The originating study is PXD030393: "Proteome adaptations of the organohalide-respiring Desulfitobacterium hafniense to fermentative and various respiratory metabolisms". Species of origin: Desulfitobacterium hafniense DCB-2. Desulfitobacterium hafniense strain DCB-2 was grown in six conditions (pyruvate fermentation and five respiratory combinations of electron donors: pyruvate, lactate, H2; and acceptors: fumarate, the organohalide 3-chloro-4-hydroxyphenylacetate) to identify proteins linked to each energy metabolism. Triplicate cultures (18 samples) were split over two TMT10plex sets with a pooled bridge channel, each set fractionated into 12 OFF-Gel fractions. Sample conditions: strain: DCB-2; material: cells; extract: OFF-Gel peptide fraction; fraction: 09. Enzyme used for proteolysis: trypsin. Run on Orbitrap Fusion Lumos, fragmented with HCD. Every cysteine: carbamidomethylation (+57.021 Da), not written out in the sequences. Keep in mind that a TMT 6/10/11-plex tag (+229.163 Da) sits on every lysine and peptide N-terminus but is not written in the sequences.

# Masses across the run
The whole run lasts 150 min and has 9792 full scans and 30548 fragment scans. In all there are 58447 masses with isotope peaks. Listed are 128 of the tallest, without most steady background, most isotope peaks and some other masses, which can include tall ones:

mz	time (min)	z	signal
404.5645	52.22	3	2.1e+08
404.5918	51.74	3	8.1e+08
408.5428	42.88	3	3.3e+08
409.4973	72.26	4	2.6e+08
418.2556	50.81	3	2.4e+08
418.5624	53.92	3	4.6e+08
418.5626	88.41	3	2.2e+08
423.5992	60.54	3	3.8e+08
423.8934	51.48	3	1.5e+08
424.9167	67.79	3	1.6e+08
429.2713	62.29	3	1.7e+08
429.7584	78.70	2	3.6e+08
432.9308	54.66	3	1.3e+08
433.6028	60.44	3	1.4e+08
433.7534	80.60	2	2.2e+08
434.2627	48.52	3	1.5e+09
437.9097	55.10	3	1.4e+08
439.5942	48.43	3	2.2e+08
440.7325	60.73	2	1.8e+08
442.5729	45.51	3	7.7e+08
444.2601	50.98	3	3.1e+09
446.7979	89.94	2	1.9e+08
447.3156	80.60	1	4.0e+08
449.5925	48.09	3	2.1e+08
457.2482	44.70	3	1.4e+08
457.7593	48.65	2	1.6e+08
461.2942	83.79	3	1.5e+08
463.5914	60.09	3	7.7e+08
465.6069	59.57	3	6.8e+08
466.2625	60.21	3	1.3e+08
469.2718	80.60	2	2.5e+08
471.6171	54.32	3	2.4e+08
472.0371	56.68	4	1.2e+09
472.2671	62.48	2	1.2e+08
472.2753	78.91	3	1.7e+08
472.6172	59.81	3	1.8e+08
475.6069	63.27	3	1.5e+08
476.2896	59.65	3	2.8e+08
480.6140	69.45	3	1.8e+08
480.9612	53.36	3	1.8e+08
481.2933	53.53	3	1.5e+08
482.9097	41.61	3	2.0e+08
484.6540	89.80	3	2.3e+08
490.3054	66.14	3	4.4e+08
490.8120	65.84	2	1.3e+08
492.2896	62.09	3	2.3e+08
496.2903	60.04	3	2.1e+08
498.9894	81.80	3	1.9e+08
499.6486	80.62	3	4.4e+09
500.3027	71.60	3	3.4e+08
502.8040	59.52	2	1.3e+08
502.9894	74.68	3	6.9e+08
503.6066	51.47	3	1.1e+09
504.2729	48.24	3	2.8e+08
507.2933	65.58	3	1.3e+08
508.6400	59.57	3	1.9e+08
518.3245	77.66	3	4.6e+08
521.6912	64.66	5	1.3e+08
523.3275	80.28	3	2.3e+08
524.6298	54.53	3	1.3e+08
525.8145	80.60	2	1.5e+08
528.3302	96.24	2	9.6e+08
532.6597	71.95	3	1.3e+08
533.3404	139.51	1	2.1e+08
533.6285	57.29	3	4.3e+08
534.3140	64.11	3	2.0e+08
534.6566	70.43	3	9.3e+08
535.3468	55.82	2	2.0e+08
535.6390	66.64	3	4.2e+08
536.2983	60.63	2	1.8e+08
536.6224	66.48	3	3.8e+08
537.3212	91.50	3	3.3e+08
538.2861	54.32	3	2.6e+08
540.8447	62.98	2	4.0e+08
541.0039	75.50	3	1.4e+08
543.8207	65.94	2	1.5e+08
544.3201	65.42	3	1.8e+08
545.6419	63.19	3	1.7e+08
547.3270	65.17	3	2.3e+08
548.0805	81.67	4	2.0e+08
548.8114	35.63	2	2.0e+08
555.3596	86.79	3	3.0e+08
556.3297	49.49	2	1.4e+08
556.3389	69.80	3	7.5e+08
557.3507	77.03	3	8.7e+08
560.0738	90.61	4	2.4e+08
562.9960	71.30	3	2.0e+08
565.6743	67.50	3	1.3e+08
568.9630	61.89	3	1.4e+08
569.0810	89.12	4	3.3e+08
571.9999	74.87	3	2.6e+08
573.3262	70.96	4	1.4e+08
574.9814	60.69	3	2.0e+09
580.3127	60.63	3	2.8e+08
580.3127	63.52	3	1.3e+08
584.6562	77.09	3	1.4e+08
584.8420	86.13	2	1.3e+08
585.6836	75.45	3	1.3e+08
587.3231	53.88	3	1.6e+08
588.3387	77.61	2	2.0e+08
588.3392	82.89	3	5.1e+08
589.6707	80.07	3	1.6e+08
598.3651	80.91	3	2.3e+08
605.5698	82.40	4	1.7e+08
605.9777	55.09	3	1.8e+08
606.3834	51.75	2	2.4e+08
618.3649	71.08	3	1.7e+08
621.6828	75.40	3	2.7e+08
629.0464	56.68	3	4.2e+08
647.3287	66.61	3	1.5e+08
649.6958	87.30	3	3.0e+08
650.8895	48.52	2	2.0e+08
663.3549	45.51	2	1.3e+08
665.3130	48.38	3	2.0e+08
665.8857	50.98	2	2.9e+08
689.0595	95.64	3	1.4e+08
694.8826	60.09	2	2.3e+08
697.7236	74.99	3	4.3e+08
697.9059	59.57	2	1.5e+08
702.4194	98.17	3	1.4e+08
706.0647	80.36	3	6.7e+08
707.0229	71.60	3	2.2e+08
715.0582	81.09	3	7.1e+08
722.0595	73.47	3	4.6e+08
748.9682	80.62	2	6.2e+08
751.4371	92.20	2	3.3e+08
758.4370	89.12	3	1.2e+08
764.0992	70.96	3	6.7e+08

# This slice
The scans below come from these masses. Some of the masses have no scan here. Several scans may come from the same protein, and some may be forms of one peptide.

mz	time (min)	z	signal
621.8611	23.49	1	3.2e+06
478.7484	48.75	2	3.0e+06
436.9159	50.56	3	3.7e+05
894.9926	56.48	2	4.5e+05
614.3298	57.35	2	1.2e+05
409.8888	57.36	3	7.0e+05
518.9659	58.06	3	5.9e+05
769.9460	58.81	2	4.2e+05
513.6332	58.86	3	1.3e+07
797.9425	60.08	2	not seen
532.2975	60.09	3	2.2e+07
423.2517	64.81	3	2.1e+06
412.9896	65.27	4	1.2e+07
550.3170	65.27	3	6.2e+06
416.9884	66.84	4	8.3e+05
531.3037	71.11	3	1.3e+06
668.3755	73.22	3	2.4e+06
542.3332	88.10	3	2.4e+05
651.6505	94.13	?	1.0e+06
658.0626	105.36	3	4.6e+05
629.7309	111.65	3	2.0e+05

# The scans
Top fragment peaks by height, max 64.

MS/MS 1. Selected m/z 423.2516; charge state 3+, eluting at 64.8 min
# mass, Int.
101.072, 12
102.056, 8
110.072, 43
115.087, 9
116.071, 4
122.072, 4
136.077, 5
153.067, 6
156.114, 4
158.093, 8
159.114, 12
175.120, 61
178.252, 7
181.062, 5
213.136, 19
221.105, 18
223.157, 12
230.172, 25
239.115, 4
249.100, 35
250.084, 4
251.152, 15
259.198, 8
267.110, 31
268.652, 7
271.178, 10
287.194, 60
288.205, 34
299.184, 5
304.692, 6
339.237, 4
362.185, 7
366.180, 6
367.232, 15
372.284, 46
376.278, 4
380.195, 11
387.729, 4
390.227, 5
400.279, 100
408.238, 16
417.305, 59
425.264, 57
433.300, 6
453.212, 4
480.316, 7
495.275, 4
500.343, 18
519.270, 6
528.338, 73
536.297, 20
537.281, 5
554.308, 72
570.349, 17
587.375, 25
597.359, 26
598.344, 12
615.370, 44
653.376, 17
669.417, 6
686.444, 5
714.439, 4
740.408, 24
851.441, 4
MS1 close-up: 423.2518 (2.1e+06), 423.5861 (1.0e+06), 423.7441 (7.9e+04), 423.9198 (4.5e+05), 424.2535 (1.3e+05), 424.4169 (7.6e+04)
Top candidate: GLQSVEHLR
ID confidence: 0.99
Source protein: Methyl-accepting chemotaxis sensory transducer with Cache sensor (Dhaf_1328, B8G266)
Assigned peaks:
mz,ion
175.120,y(1)
288.205,y(2)
425.264,y(3)
213.136,y(3) 2+
554.308,y(4)
653.376,y(5)
740.408,y(6)
287.194,b(1)
400.279,b(2)
528.338,b(3)
615.370,b(4)
714.439,b(5)
158.093,y(1)-NH3
271.178,y(2)-NH3
408.238,y(3)-NH3
536.297,y(4)-H2O
537.281,y(4)-NH3
268.652,y(4)-H2O 2+
851.441,y(7)-NH3
597.359,b(4)-H2O
598.344,b(4)-NH3
259.198,a(1)
372.284,a(2)
500.343,a(3)
587.375,a(4)
686.444,a(5)
223.157,int HL-CO
239.115,int EH-CO
249.100,int EH-H2O
251.152,int HL
267.110,int EH
362.185,int EHL-H2O
366.180,int VEH
380.195,int EHL
453.212,int SVEH
101.072,imm Q
102.056,imm E
110.072,imm H
230.172,intact tag

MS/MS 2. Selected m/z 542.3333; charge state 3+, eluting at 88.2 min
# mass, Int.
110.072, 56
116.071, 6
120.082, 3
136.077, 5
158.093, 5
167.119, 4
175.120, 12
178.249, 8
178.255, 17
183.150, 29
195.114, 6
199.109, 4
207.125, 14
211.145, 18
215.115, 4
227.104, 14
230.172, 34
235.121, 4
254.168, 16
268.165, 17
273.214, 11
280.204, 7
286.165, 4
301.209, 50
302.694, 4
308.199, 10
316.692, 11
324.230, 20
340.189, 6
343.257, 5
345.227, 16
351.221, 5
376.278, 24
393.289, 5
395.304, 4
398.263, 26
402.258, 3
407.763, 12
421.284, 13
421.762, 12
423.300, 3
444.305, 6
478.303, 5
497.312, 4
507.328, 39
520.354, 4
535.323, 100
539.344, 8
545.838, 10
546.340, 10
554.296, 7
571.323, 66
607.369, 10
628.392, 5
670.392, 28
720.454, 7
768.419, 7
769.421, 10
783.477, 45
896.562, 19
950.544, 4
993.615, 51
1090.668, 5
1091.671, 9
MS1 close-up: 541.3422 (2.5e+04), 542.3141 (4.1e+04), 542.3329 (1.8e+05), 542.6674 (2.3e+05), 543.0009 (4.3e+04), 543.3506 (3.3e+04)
Top candidate: APHPPILVPEIGR
ID confidence: 0.99
Source protein: AMMECR1 domain protein (Dhaf_2680, B8FW94)
Assigned peaks:
mz,ion
175.120,y(1)
345.227,y(3)
571.323,y(5)
286.165,y(5) 2+
670.392,y(6)
783.477,y(7)
896.562,y(8)
993.615,y(9)
497.312,y(9) 2+
1090.668,y(10)
545.838,y(10) 2+
301.209,b(1)
398.263,b(2)
535.323,b(3)
268.165,b(3) 2+
316.692,b(4) 2+
421.762,b(6) 2+
478.303,b(7) 2+
158.093,y(1)-NH3
215.115,y(2)-NH3
554.296,y(5)-NH3
273.214,a(1)
507.328,a(3)
167.119,int PP-CO
183.150,int PI-CO
195.114,int PP
199.109,int PE-CO
207.125,int PH-CO
211.145,int PI
227.104,int PE
235.121,int PH
308.199,int PPI
324.230,int PIL
340.189,int PEI
421.284,int PPIL
423.300,int PILV
520.354,int PPILV
110.072,imm H
230.172,intact tag
546.340,y(10) 2+ iso1

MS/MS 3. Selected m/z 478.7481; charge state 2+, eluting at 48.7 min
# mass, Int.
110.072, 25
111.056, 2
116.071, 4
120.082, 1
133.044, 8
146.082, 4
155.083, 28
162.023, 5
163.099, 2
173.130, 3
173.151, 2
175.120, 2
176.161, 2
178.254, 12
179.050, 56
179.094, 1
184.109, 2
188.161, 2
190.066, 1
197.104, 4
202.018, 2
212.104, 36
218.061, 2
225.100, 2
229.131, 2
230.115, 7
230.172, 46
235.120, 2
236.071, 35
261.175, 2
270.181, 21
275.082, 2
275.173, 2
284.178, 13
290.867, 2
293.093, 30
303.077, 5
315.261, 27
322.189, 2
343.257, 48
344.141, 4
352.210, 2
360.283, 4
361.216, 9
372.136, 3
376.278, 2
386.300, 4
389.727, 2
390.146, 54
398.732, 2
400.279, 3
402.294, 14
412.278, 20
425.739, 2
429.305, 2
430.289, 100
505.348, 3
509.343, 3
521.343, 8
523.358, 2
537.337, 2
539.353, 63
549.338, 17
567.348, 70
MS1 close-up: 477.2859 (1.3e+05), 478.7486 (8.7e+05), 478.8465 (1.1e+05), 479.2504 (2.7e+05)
Top candidate: ISHPGGC
ID confidence: 0.99
Source protein: UDP-N-acetylglucosamine 1-carboxyvinyltransferase (murA, B8FZ31)
Assigned peaks:
mz,ion
179.050,y(1)
236.071,y(2)
293.093,y(3)
390.146,y(4)
343.257,b(1)
430.289,b(2)
567.348,b(3)
361.216,b(5) 2+
389.727,b(6) 2+
218.061,y(2)-H2O
275.082,y(3)-H2O
372.136,y(4)-H2O
412.278,b(2)-H2O
549.338,b(3)-H2O
352.210,b(5)-H2O 2+
315.261,a(1)
402.294,a(2)
539.353,a(3)
155.083,int PG
197.104,int SH-CO
212.104,int PGG
225.100,int SH
235.120,int HP
110.072,imm H
133.044,imm C(cam)
230.172,intact tag

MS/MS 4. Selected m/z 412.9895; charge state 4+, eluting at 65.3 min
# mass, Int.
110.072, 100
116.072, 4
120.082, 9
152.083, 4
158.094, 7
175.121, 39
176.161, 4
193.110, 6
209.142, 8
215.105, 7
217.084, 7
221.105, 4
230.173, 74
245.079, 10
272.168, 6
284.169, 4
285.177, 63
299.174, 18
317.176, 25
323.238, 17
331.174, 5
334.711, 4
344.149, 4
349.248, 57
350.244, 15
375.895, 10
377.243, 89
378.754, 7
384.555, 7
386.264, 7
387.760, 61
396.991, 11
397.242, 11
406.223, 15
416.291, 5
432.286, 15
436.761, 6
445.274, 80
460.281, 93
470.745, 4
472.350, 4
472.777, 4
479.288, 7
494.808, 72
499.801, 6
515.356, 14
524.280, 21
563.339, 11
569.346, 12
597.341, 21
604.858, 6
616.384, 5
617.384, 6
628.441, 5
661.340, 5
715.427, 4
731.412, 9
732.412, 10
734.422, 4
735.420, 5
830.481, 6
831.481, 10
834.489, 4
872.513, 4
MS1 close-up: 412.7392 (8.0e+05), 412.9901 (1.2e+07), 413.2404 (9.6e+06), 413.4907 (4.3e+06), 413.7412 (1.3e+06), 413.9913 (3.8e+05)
Top candidate: FM(ox)HVDELKR
ID confidence: 0.99
Source protein: UDP-N-acetylglucosamine 1-carboxyvinyltransferase (murA, B8FZ31)
Assigned peaks:
mz,ion
175.121,y(1)
323.238,y(3) 2+
387.760,y(4) 2+
445.274,y(5) 2+
494.808,y(6) 2+
563.339,y(7) 2+
375.895,y(7) 3+
377.243,b(1)
524.280,b(2)
661.340,b(3)
331.174,b(3) 2+
158.094,y(1)-NH3
515.356,y(2)-NH3
628.441,y(3)-NH3
378.754,y(4)-H2O 2+
872.513,y(5)-NH3
436.761,y(5)-NH3 2+
460.281,b(2)-CH4SO
597.341,b(3)-CH4SO
349.248,a(1)
396.991,precursor-CH4SO 4+
215.105,int VD
217.084,int DE-CO
245.079,int DE
344.149,int VDE
715.427,int DELK
110.072,imm H
120.082,imm F
230.173,intact tag
397.242,precursor-CH4SO 4+ iso1

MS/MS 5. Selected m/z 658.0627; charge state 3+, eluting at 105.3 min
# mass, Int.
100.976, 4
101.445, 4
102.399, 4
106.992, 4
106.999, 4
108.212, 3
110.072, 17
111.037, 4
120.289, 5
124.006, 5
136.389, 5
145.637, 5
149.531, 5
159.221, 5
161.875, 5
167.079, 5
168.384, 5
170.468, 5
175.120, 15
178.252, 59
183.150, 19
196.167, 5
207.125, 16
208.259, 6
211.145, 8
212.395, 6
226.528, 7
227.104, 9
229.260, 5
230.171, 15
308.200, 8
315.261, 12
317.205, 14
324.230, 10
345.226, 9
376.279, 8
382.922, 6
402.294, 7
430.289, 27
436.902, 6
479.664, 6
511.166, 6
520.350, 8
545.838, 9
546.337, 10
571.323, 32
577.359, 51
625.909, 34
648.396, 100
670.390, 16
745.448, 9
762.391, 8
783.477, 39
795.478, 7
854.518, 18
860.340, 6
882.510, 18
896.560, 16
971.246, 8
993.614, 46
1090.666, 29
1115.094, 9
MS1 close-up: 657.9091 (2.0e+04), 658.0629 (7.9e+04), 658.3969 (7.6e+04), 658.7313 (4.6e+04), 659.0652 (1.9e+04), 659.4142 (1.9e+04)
Against scan 2, the neutral mass is about 347.19 Da heavier. The peaks in common include that scan's y(3), y(5), y(6), y(7), y(8), y(9), y(10) and y(10) 2+. Moved by the same mass: that scan's b(1) to 648.396 (b(4) here), b(2) to 745.448 (b(5) here), b(3) to 882.510 (b(6) here).
Top candidate: SIFAPHPPILVPEIGR
ID confidence: 0.99
Source protein: AMMECR1 domain protein (Dhaf_2680, B8FW94)
Assigned peaks:
mz,ion
175.120,y(1)
345.226,y(3)
571.323,y(5)
670.390,y(6)
783.477,y(7)
896.560,y(8)
993.614,y(9)
1090.666,y(10)
545.838,y(10) 2+
317.205,b(1)
430.289,b(2)
577.359,b(3)
648.396,b(4)
745.448,b(5)
882.510,b(6)
402.294,a(2)
854.518,a(6)
183.150,int PI-CO
211.145,int PI
227.104,int PE
308.200,int PPI
324.230,int PIL
520.350,int PPILV
110.072,imm H
230.171,intact tag
546.337,y(10) 2+ iso1

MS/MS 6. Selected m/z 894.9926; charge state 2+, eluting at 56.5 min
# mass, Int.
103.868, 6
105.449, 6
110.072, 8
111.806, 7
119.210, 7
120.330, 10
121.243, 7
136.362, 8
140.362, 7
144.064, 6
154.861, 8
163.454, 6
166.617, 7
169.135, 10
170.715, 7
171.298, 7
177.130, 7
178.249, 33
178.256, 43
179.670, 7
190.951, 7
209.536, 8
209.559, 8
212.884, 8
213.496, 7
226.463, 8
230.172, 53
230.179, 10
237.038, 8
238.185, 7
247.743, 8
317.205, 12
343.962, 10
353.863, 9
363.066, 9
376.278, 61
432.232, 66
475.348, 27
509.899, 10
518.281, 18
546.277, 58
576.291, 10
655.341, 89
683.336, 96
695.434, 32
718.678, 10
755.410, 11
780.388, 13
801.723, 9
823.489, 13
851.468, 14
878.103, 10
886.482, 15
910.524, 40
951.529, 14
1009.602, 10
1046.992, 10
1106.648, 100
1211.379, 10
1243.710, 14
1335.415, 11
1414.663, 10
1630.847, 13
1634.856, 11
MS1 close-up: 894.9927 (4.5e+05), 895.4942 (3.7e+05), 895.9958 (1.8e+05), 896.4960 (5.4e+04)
Top candidate: SDNHPVSQGYVK
ID confidence: 0.99
Source protein: TRAP dicarboxylate transporter, DctP subunit (Dhaf_4633, B8FXN3)
Assigned peaks:
mz,ion
376.278,y(1)
475.348,y(2)
695.434,y(4)
823.489,y(5)
910.524,y(6)
1009.602,y(7)
1106.648,y(8)
1243.710,y(9)
317.205,b(1)
432.232,b(2)
546.277,b(3)
683.336,b(4)
780.388,b(5)
576.291,b(9) 2+
518.281,a(3)
655.341,a(4)
886.482,precursor-NH3 2+
110.072,imm H
230.172,intact tag

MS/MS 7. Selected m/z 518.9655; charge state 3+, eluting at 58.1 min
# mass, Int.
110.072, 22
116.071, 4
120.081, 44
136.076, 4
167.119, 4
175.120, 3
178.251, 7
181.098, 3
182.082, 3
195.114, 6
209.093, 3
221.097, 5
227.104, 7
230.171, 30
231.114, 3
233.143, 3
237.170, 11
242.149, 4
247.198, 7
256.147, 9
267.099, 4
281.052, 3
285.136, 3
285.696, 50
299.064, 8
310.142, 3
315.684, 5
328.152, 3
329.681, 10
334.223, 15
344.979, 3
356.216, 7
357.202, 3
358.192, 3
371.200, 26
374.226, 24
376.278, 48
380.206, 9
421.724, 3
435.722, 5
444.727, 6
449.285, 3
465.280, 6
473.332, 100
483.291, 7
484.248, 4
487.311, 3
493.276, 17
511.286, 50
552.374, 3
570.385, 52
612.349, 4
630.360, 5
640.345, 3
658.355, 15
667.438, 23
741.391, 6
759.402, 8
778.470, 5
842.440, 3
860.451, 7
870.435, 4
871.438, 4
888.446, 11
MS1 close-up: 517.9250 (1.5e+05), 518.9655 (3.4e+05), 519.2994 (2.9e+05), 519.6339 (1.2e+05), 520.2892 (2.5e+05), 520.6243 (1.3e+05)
Top candidate: unidentified

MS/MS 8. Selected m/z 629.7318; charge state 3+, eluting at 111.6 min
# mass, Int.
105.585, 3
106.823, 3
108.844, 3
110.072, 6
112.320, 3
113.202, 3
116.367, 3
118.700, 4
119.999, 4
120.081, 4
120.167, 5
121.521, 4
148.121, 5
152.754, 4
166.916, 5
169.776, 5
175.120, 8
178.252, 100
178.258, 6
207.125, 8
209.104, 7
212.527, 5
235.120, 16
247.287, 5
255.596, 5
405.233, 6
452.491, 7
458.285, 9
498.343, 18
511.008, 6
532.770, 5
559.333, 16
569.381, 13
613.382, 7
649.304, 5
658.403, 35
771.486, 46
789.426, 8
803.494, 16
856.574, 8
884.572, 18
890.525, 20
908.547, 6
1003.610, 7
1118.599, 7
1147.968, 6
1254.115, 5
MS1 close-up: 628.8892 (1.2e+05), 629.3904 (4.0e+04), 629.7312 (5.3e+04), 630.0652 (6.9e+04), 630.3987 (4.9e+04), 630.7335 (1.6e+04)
Top candidate: IDTVLLISPHAPLLR
ID confidence: 0.99
Source protein: AMMECR1 domain protein (Dhaf_2680, B8FW94)
Assigned peaks:
mz,ion
175.120,y(1)
498.343,y(4)
569.381,y(5)
803.494,y(7)
890.525,y(8)
1003.610,y(9)
458.285,b(2)
559.333,b(3)
658.403,b(4)
771.486,b(5)
884.572,b(6)
856.574,a(6)
207.125,int PH-CO
209.104,int HA
235.120,int PH
110.072,imm H

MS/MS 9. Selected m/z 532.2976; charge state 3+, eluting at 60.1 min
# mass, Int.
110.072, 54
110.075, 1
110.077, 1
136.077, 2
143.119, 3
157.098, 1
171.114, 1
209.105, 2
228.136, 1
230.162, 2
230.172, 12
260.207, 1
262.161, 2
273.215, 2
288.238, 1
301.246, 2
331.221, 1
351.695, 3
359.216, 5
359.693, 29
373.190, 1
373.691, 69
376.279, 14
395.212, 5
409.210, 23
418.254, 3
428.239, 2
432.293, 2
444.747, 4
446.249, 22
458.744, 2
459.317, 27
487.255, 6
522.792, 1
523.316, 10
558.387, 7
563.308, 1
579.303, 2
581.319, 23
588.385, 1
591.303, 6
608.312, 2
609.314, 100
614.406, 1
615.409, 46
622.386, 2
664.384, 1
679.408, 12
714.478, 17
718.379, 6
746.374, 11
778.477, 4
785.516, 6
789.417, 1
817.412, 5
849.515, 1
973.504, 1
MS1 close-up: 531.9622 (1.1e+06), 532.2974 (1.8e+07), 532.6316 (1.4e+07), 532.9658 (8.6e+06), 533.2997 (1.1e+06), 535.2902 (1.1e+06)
Top candidate: ESYHAVGVM(ox)K
ID confidence: 0.99
Source protein: Methyl-accepting chemotaxis sensory transducer with Cache sensor (Dhaf_1328, B8G266)
Assigned peaks:
mz,ion
376.279,y(1)
523.316,y(2)
262.161,y(2) 2+
622.386,y(3)
679.408,y(4)
778.477,y(5)
849.515,y(6)
359.216,b(1)
446.249,b(2)
609.314,b(3)
746.374,b(4)
373.691,b(4) 2+
817.412,b(5)
409.210,b(5) 2+
458.744,b(6) 2+
973.504,b(7)
487.255,b(7) 2+
459.317,y(2)-CH4SO
230.162,y(2)-CH4SO 2+
558.387,y(3)-CH4SO
615.409,y(4)-CH4SO
714.478,y(5)-CH4SO
785.516,y(6)-CH4SO
428.239,b(2)-H2O
591.303,b(3)-H2O
331.221,a(1)
418.254,a(2)
581.319,a(3)
718.379,a(4)
789.417,a(5)
143.119,int AV-CO
157.098,int VG
171.114,int AV
209.105,int HA
228.136,int AVG
110.072,imm H
136.077,imm Y
230.172,intact tag

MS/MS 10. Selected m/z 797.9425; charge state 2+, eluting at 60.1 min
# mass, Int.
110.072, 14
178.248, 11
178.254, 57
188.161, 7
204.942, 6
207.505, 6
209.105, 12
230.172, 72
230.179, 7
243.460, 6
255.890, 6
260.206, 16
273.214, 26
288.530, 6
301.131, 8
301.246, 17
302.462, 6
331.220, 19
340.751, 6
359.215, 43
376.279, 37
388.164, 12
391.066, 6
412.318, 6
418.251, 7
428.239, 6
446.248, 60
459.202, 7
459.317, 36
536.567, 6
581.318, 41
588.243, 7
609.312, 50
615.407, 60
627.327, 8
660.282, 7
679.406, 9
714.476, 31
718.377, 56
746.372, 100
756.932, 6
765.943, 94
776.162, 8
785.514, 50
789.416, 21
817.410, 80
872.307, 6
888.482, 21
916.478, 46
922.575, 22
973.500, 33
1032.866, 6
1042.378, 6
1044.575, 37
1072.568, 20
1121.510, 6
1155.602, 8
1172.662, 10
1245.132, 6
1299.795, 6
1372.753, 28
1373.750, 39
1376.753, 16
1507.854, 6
Same neutral mass as scan 9, at another charge and at about the same time. The peaks in common include scan 9's b(1), b(2), b(3), b(4), b(5), b(7), y(1) and y(4).
Top candidate: ESYHAVGVM(ox)K
ID confidence: 0.99
Source protein: Methyl-accepting chemotaxis sensory transducer with Cache sensor (Dhaf_1328, B8G266)
Assigned peaks:
mz,ion
376.279,y(1)
679.406,y(4)
359.215,b(1)
446.248,b(2)
609.312,b(3)
746.372,b(4)
817.410,b(5)
916.478,b(6)
973.500,b(7)
1072.568,b(8)
459.317,y(2)-CH4SO
615.407,y(4)-CH4SO
714.476,y(5)-CH4SO
785.514,y(6)-CH4SO
922.575,y(7)-CH4SO
428.239,b(2)-H2O
1155.602,b(9)-CH4SO
331.220,a(1)
418.251,a(2)
581.318,a(3)
718.377,a(4)
789.416,a(5)
888.482,a(6)
1044.575,a(8)
765.943,precursor-CH4SO 2+
388.164,int SYH
459.202,int SYHA
110.072,imm H
230.172,intact tag

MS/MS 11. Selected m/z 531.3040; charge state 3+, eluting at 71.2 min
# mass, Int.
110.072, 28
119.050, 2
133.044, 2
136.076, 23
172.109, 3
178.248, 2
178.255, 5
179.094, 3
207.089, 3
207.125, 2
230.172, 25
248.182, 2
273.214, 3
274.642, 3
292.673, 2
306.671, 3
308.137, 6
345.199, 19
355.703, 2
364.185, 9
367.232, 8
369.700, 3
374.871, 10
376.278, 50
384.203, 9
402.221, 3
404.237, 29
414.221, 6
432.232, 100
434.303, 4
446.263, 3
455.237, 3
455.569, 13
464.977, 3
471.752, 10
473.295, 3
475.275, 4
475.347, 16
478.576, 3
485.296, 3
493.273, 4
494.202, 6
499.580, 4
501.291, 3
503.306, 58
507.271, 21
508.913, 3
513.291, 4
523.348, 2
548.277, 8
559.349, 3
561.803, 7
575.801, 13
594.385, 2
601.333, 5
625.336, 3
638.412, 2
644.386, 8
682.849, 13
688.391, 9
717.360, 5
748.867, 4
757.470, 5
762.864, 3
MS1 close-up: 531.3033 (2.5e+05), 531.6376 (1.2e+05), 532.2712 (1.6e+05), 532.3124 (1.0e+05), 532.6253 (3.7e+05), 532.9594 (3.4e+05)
Top candidate: SGTHDLSAAFK
ID confidence: 0.99
Source protein: Diguanylate cyclase (Dhaf_0502, B8FU20)
Assigned peaks:
mz,ion
376.278,y(1)
523.348,y(2)
594.385,y(3)
475.275,b(3)
306.671,b(4) 2+
364.185,b(5) 2+
601.333,y(9)-NH3 2+
455.237,b(7)-H2O 2+
110.072,imm H
230.172,intact tag

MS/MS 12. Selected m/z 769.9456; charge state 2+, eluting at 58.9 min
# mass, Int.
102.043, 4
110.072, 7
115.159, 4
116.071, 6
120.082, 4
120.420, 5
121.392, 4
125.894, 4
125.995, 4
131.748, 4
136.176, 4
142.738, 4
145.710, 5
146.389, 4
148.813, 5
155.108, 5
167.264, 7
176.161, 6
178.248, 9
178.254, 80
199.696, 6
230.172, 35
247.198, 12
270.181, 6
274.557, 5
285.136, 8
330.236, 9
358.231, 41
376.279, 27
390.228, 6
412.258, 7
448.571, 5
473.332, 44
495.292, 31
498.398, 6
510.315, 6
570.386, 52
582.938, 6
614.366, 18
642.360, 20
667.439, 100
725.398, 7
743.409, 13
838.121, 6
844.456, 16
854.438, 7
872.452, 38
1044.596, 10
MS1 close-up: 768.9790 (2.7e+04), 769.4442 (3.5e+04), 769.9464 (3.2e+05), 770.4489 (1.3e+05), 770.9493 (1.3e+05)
Top candidate: QHFTEPPPK
ID confidence: 0.99
Source protein: DNA topoisomerase 1 (topA, B8FRH3)
Assigned peaks:
mz,ion
376.279,y(1)
473.332,y(2)
570.386,y(3)
667.439,y(4)
1044.596,y(7)
358.231,b(1)
495.292,b(2)
642.360,b(3)
743.409,b(4)
872.452,b(5)
390.228,y(5)-NH3 2+
725.398,b(4)-H2O
854.438,b(5)-H2O
330.236,a(1)
614.366,a(3)
844.456,a(5)
285.136,int HF
110.072,imm H
120.082,imm F
230.172,intact tag

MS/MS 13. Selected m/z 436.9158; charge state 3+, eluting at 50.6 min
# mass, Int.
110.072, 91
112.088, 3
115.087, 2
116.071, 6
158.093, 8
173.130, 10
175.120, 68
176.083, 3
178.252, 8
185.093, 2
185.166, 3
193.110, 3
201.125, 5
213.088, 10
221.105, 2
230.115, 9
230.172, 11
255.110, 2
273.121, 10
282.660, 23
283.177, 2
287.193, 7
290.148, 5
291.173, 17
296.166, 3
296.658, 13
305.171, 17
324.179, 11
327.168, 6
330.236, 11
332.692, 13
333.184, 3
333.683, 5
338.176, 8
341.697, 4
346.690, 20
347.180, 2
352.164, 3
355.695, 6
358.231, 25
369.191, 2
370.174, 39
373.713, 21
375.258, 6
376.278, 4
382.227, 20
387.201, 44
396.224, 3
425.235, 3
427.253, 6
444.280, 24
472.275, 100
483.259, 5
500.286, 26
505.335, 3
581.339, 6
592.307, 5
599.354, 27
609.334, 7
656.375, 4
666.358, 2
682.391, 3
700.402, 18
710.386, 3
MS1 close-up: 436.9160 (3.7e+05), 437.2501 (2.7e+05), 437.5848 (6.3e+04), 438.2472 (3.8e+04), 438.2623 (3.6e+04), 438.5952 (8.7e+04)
Top candidate: GANHTVIPDR
ID confidence: 0.99
Source protein: UDP-N-acetylglucosamine 1-carboxyvinyltransferase (murA, B8FZ31)
Assigned peaks:
mz,ion
175.120,y(1)
290.148,y(2)
387.201,y(3)
500.286,y(4)
599.354,y(5)
700.402,y(6)
287.193,b(1)
358.231,b(2)
472.275,b(3)
609.334,b(4)
305.171,b(4) 2+
710.386,b(5)
355.695,b(5) 2+
158.093,y(1)-NH3
273.121,y(2)-NH3
369.191,y(3)-H2O
370.174,y(3)-NH3
483.259,y(4)-NH3
581.339,y(5)-H2O
291.173,y(5)-H2O 2+
682.391,y(6)-H2O
341.697,y(6)-H2O 2+
592.307,b(4)-NH3
296.166,b(4)-H2O 2+
296.658,b(4)-NH3 2+
346.690,b(5)-H2O 2+
347.180,b(5)-NH3 2+
396.224,b(6)-H2O 2+
330.236,a(2)
444.280,a(3)
173.130,int TV-CO
185.093,int PD-CO
201.125,int TV
213.088,int PD
110.072,imm H
112.088,imm R-NH3
230.172,intact tag

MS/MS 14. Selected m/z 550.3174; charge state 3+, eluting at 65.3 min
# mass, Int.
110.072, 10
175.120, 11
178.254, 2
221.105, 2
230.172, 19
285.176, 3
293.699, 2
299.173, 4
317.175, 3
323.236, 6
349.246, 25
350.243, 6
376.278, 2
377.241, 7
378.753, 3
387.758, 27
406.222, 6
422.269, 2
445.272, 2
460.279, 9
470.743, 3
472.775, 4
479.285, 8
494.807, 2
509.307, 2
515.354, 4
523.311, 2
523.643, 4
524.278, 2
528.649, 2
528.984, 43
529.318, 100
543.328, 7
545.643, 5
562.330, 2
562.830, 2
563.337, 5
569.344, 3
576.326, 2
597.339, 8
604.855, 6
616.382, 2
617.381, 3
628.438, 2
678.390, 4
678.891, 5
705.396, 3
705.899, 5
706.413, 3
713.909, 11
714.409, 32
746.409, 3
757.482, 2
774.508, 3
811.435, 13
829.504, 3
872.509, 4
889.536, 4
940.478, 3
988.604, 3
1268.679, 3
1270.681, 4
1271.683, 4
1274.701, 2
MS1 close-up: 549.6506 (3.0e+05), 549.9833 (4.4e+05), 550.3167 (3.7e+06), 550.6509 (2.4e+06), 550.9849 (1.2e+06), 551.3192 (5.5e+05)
Same neutral mass as scan 4, at another charge and at about the same time. The peaks in common include that scan's b(1), b(2), y(1), y(3) 2+, y(4) 2+, y(5) 2+, y(6) 2+ and y(7) 2+.
Top candidate: FM(ox)HVDELKR
ID confidence: 0.99
Source protein: UDP-N-acetylglucosamine 1-carboxyvinyltransferase (murA, B8FZ31)
Assigned peaks:
mz,ion
175.120,y(1)
323.236,y(3) 2+
774.508,y(4)
387.758,y(4) 2+
889.536,y(5)
445.272,y(5) 2+
988.604,y(6)
494.807,y(6) 2+
563.337,y(7) 2+
377.241,b(1)
524.278,b(2)
515.354,y(2)-NH3
628.438,y(3)-NH3
757.482,y(4)-NH3
378.753,y(4)-H2O 2+
872.509,y(5)-NH3
460.279,b(2)-CH4SO
597.339,b(3)-CH4SO
811.435,b(5)-CH4SO
940.478,b(6)-CH4SO
349.246,a(1)
528.984,precursor-CH4SO 3+
110.072,imm H
230.172,intact tag

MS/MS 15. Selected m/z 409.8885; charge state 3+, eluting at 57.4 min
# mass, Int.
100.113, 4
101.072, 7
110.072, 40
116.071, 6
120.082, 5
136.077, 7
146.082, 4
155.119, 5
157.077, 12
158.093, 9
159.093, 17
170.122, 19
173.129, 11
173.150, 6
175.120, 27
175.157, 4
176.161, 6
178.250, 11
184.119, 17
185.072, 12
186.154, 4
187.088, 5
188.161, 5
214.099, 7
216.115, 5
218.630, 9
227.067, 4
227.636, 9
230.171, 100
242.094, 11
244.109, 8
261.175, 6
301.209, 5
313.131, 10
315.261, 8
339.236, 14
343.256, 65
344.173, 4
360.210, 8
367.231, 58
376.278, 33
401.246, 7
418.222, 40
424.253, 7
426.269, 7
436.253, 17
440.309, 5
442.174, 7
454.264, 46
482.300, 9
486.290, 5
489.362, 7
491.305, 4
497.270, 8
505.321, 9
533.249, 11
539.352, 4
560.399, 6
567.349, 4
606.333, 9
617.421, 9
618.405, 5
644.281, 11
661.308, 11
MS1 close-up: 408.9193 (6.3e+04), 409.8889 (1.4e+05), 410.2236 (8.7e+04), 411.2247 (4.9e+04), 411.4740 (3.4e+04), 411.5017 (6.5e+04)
Top candidate: HSLQDGWR
ID confidence: 0.85
Close rivals: something else (prob. 0.15)
Source protein: Radical SAM domain protein (Dhaf_3304, B8G2H2)
Assigned peaks:
mz,ion
175.120,y(1)
418.222,y(3)
533.249,y(4)
661.308,y(5)
367.231,b(1)
184.119,b(1) 2+
454.264,b(2)
227.636,b(2) 2+
567.349,b(3)
158.093,y(1)-NH3
344.173,y(2)-NH3
644.281,y(5)-NH3
436.253,b(2)-H2O
218.630,b(2)-H2O 2+
339.236,a(1)
426.269,a(2)
539.352,a(3)
216.115,int GW-CO
244.109,int GW
101.072,imm Q
110.072,imm H
159.093,imm W
230.171,intact tag

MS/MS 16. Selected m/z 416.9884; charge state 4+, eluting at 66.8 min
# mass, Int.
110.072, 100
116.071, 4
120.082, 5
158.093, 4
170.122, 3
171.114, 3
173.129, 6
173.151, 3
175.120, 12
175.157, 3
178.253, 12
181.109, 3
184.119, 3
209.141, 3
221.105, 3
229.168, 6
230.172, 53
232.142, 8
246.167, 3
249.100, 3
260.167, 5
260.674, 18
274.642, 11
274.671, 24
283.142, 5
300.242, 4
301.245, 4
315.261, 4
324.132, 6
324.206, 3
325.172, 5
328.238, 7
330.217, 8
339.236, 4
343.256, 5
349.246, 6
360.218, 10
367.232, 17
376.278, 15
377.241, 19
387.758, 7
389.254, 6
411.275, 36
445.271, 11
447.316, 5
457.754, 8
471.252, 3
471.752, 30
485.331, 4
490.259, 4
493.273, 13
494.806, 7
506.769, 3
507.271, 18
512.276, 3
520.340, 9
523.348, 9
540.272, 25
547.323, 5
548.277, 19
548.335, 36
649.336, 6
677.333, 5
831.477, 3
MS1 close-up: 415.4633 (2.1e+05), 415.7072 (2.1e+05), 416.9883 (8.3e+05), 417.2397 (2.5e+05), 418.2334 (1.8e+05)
Relative to scan 14, this peptide measures about 15.99 Da heavier. The peaks in common include that scan's b(1), y(1), y(4) 2+, y(5) 2+ and y(6) 2+. Moved by the same mass: that scan's b(2) to 540.272.
Top candidate: FM(diox)HVDELKR
ID confidence: 0.90
Source protein: UDP-N-acetylglucosamine 1-carboxyvinyltransferase (murA, B8FZ31)
Assigned peaks:
mz,ion
175.120,y(1)
387.758,y(4) 2+
445.271,y(5) 2+
494.806,y(6) 2+
377.241,b(1)
540.272,b(2)
677.333,b(3)
158.093,y(1)-NH3
349.246,a(1)
512.276,a(2)
649.336,a(3)
110.072,imm H
120.082,imm F
230.172,intact tag

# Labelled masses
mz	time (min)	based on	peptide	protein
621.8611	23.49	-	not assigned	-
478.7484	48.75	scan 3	ISHPGGC	murA
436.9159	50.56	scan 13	GANHTVIPDR	murA
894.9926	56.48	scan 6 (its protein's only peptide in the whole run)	SDNHPVSQGYVK	TRAP dicarboxylate transporter, DctP subunit (B8FXN3) (rests on one peptide)
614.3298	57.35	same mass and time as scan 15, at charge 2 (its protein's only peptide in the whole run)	HSLQDGWR	Radical SAM domain protein (B8G2H2) (rests on one peptide)
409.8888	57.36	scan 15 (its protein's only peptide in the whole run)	HSLQDGWR	Radical SAM domain protein (B8G2H2) (rests on one peptide)
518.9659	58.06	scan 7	not assigned	-
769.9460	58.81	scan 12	QHFTEPPPK	topA
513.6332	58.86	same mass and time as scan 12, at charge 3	QHFTEPPPK	topA
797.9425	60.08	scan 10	ESYHAVGVM(ox)K	Methyl-accepting chemotaxis sensory transducer with Cache sensor (B8G266)
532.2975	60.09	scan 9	ESYHAVGVM(ox)K	Methyl-accepting chemotaxis sensory transducer with Cache sensor (B8G266)
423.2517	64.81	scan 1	GLQSVEHLR	Methyl-accepting chemotaxis sensory transducer with Cache sensor (B8G266)
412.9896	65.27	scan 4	FM(ox)HVDELKR	murA
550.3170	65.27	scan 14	FM(ox)HVDELKR	murA
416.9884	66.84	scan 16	FM(diox)HVDELKR	murA
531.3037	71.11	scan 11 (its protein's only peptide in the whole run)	SGTHDLSAAFK	Diguanylate cyclase (B8FU20) (rests on one peptide)
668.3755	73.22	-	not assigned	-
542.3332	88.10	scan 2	APHPPILVPEIGR	AMMECR1 domain protein (B8FW94)
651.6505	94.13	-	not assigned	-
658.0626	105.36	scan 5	SIFAPHPPILVPEIGR	AMMECR1 domain protein (B8FW94)
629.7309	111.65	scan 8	IDTVLLISPHAPLLR	AMMECR1 domain protein (B8FW94)

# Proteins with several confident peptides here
- Scans 1, 9 and 10: 2 peptides of Methyl-accepting chemotaxis sensory transducer with Cache sensor (Dhaf_1328, B8G266). These scans cover residues 439-447 and 540-549 of its 658 residues.
- Scans 2, 5 and 8: 3 peptides of AMMECR1 domain protein (Dhaf_2680, B8FW94). These scans cover residues 6-21 and 46-60 of its 420 residues.
- Scans 3, 4, 13, 14 and 16: 3 peptides of UDP-N-acetylglucosamine 1-carboxyvinyltransferase (murA, B8FZ31). These scans cover residues 110-116, 223-232 and 331-339 of its 416 residues.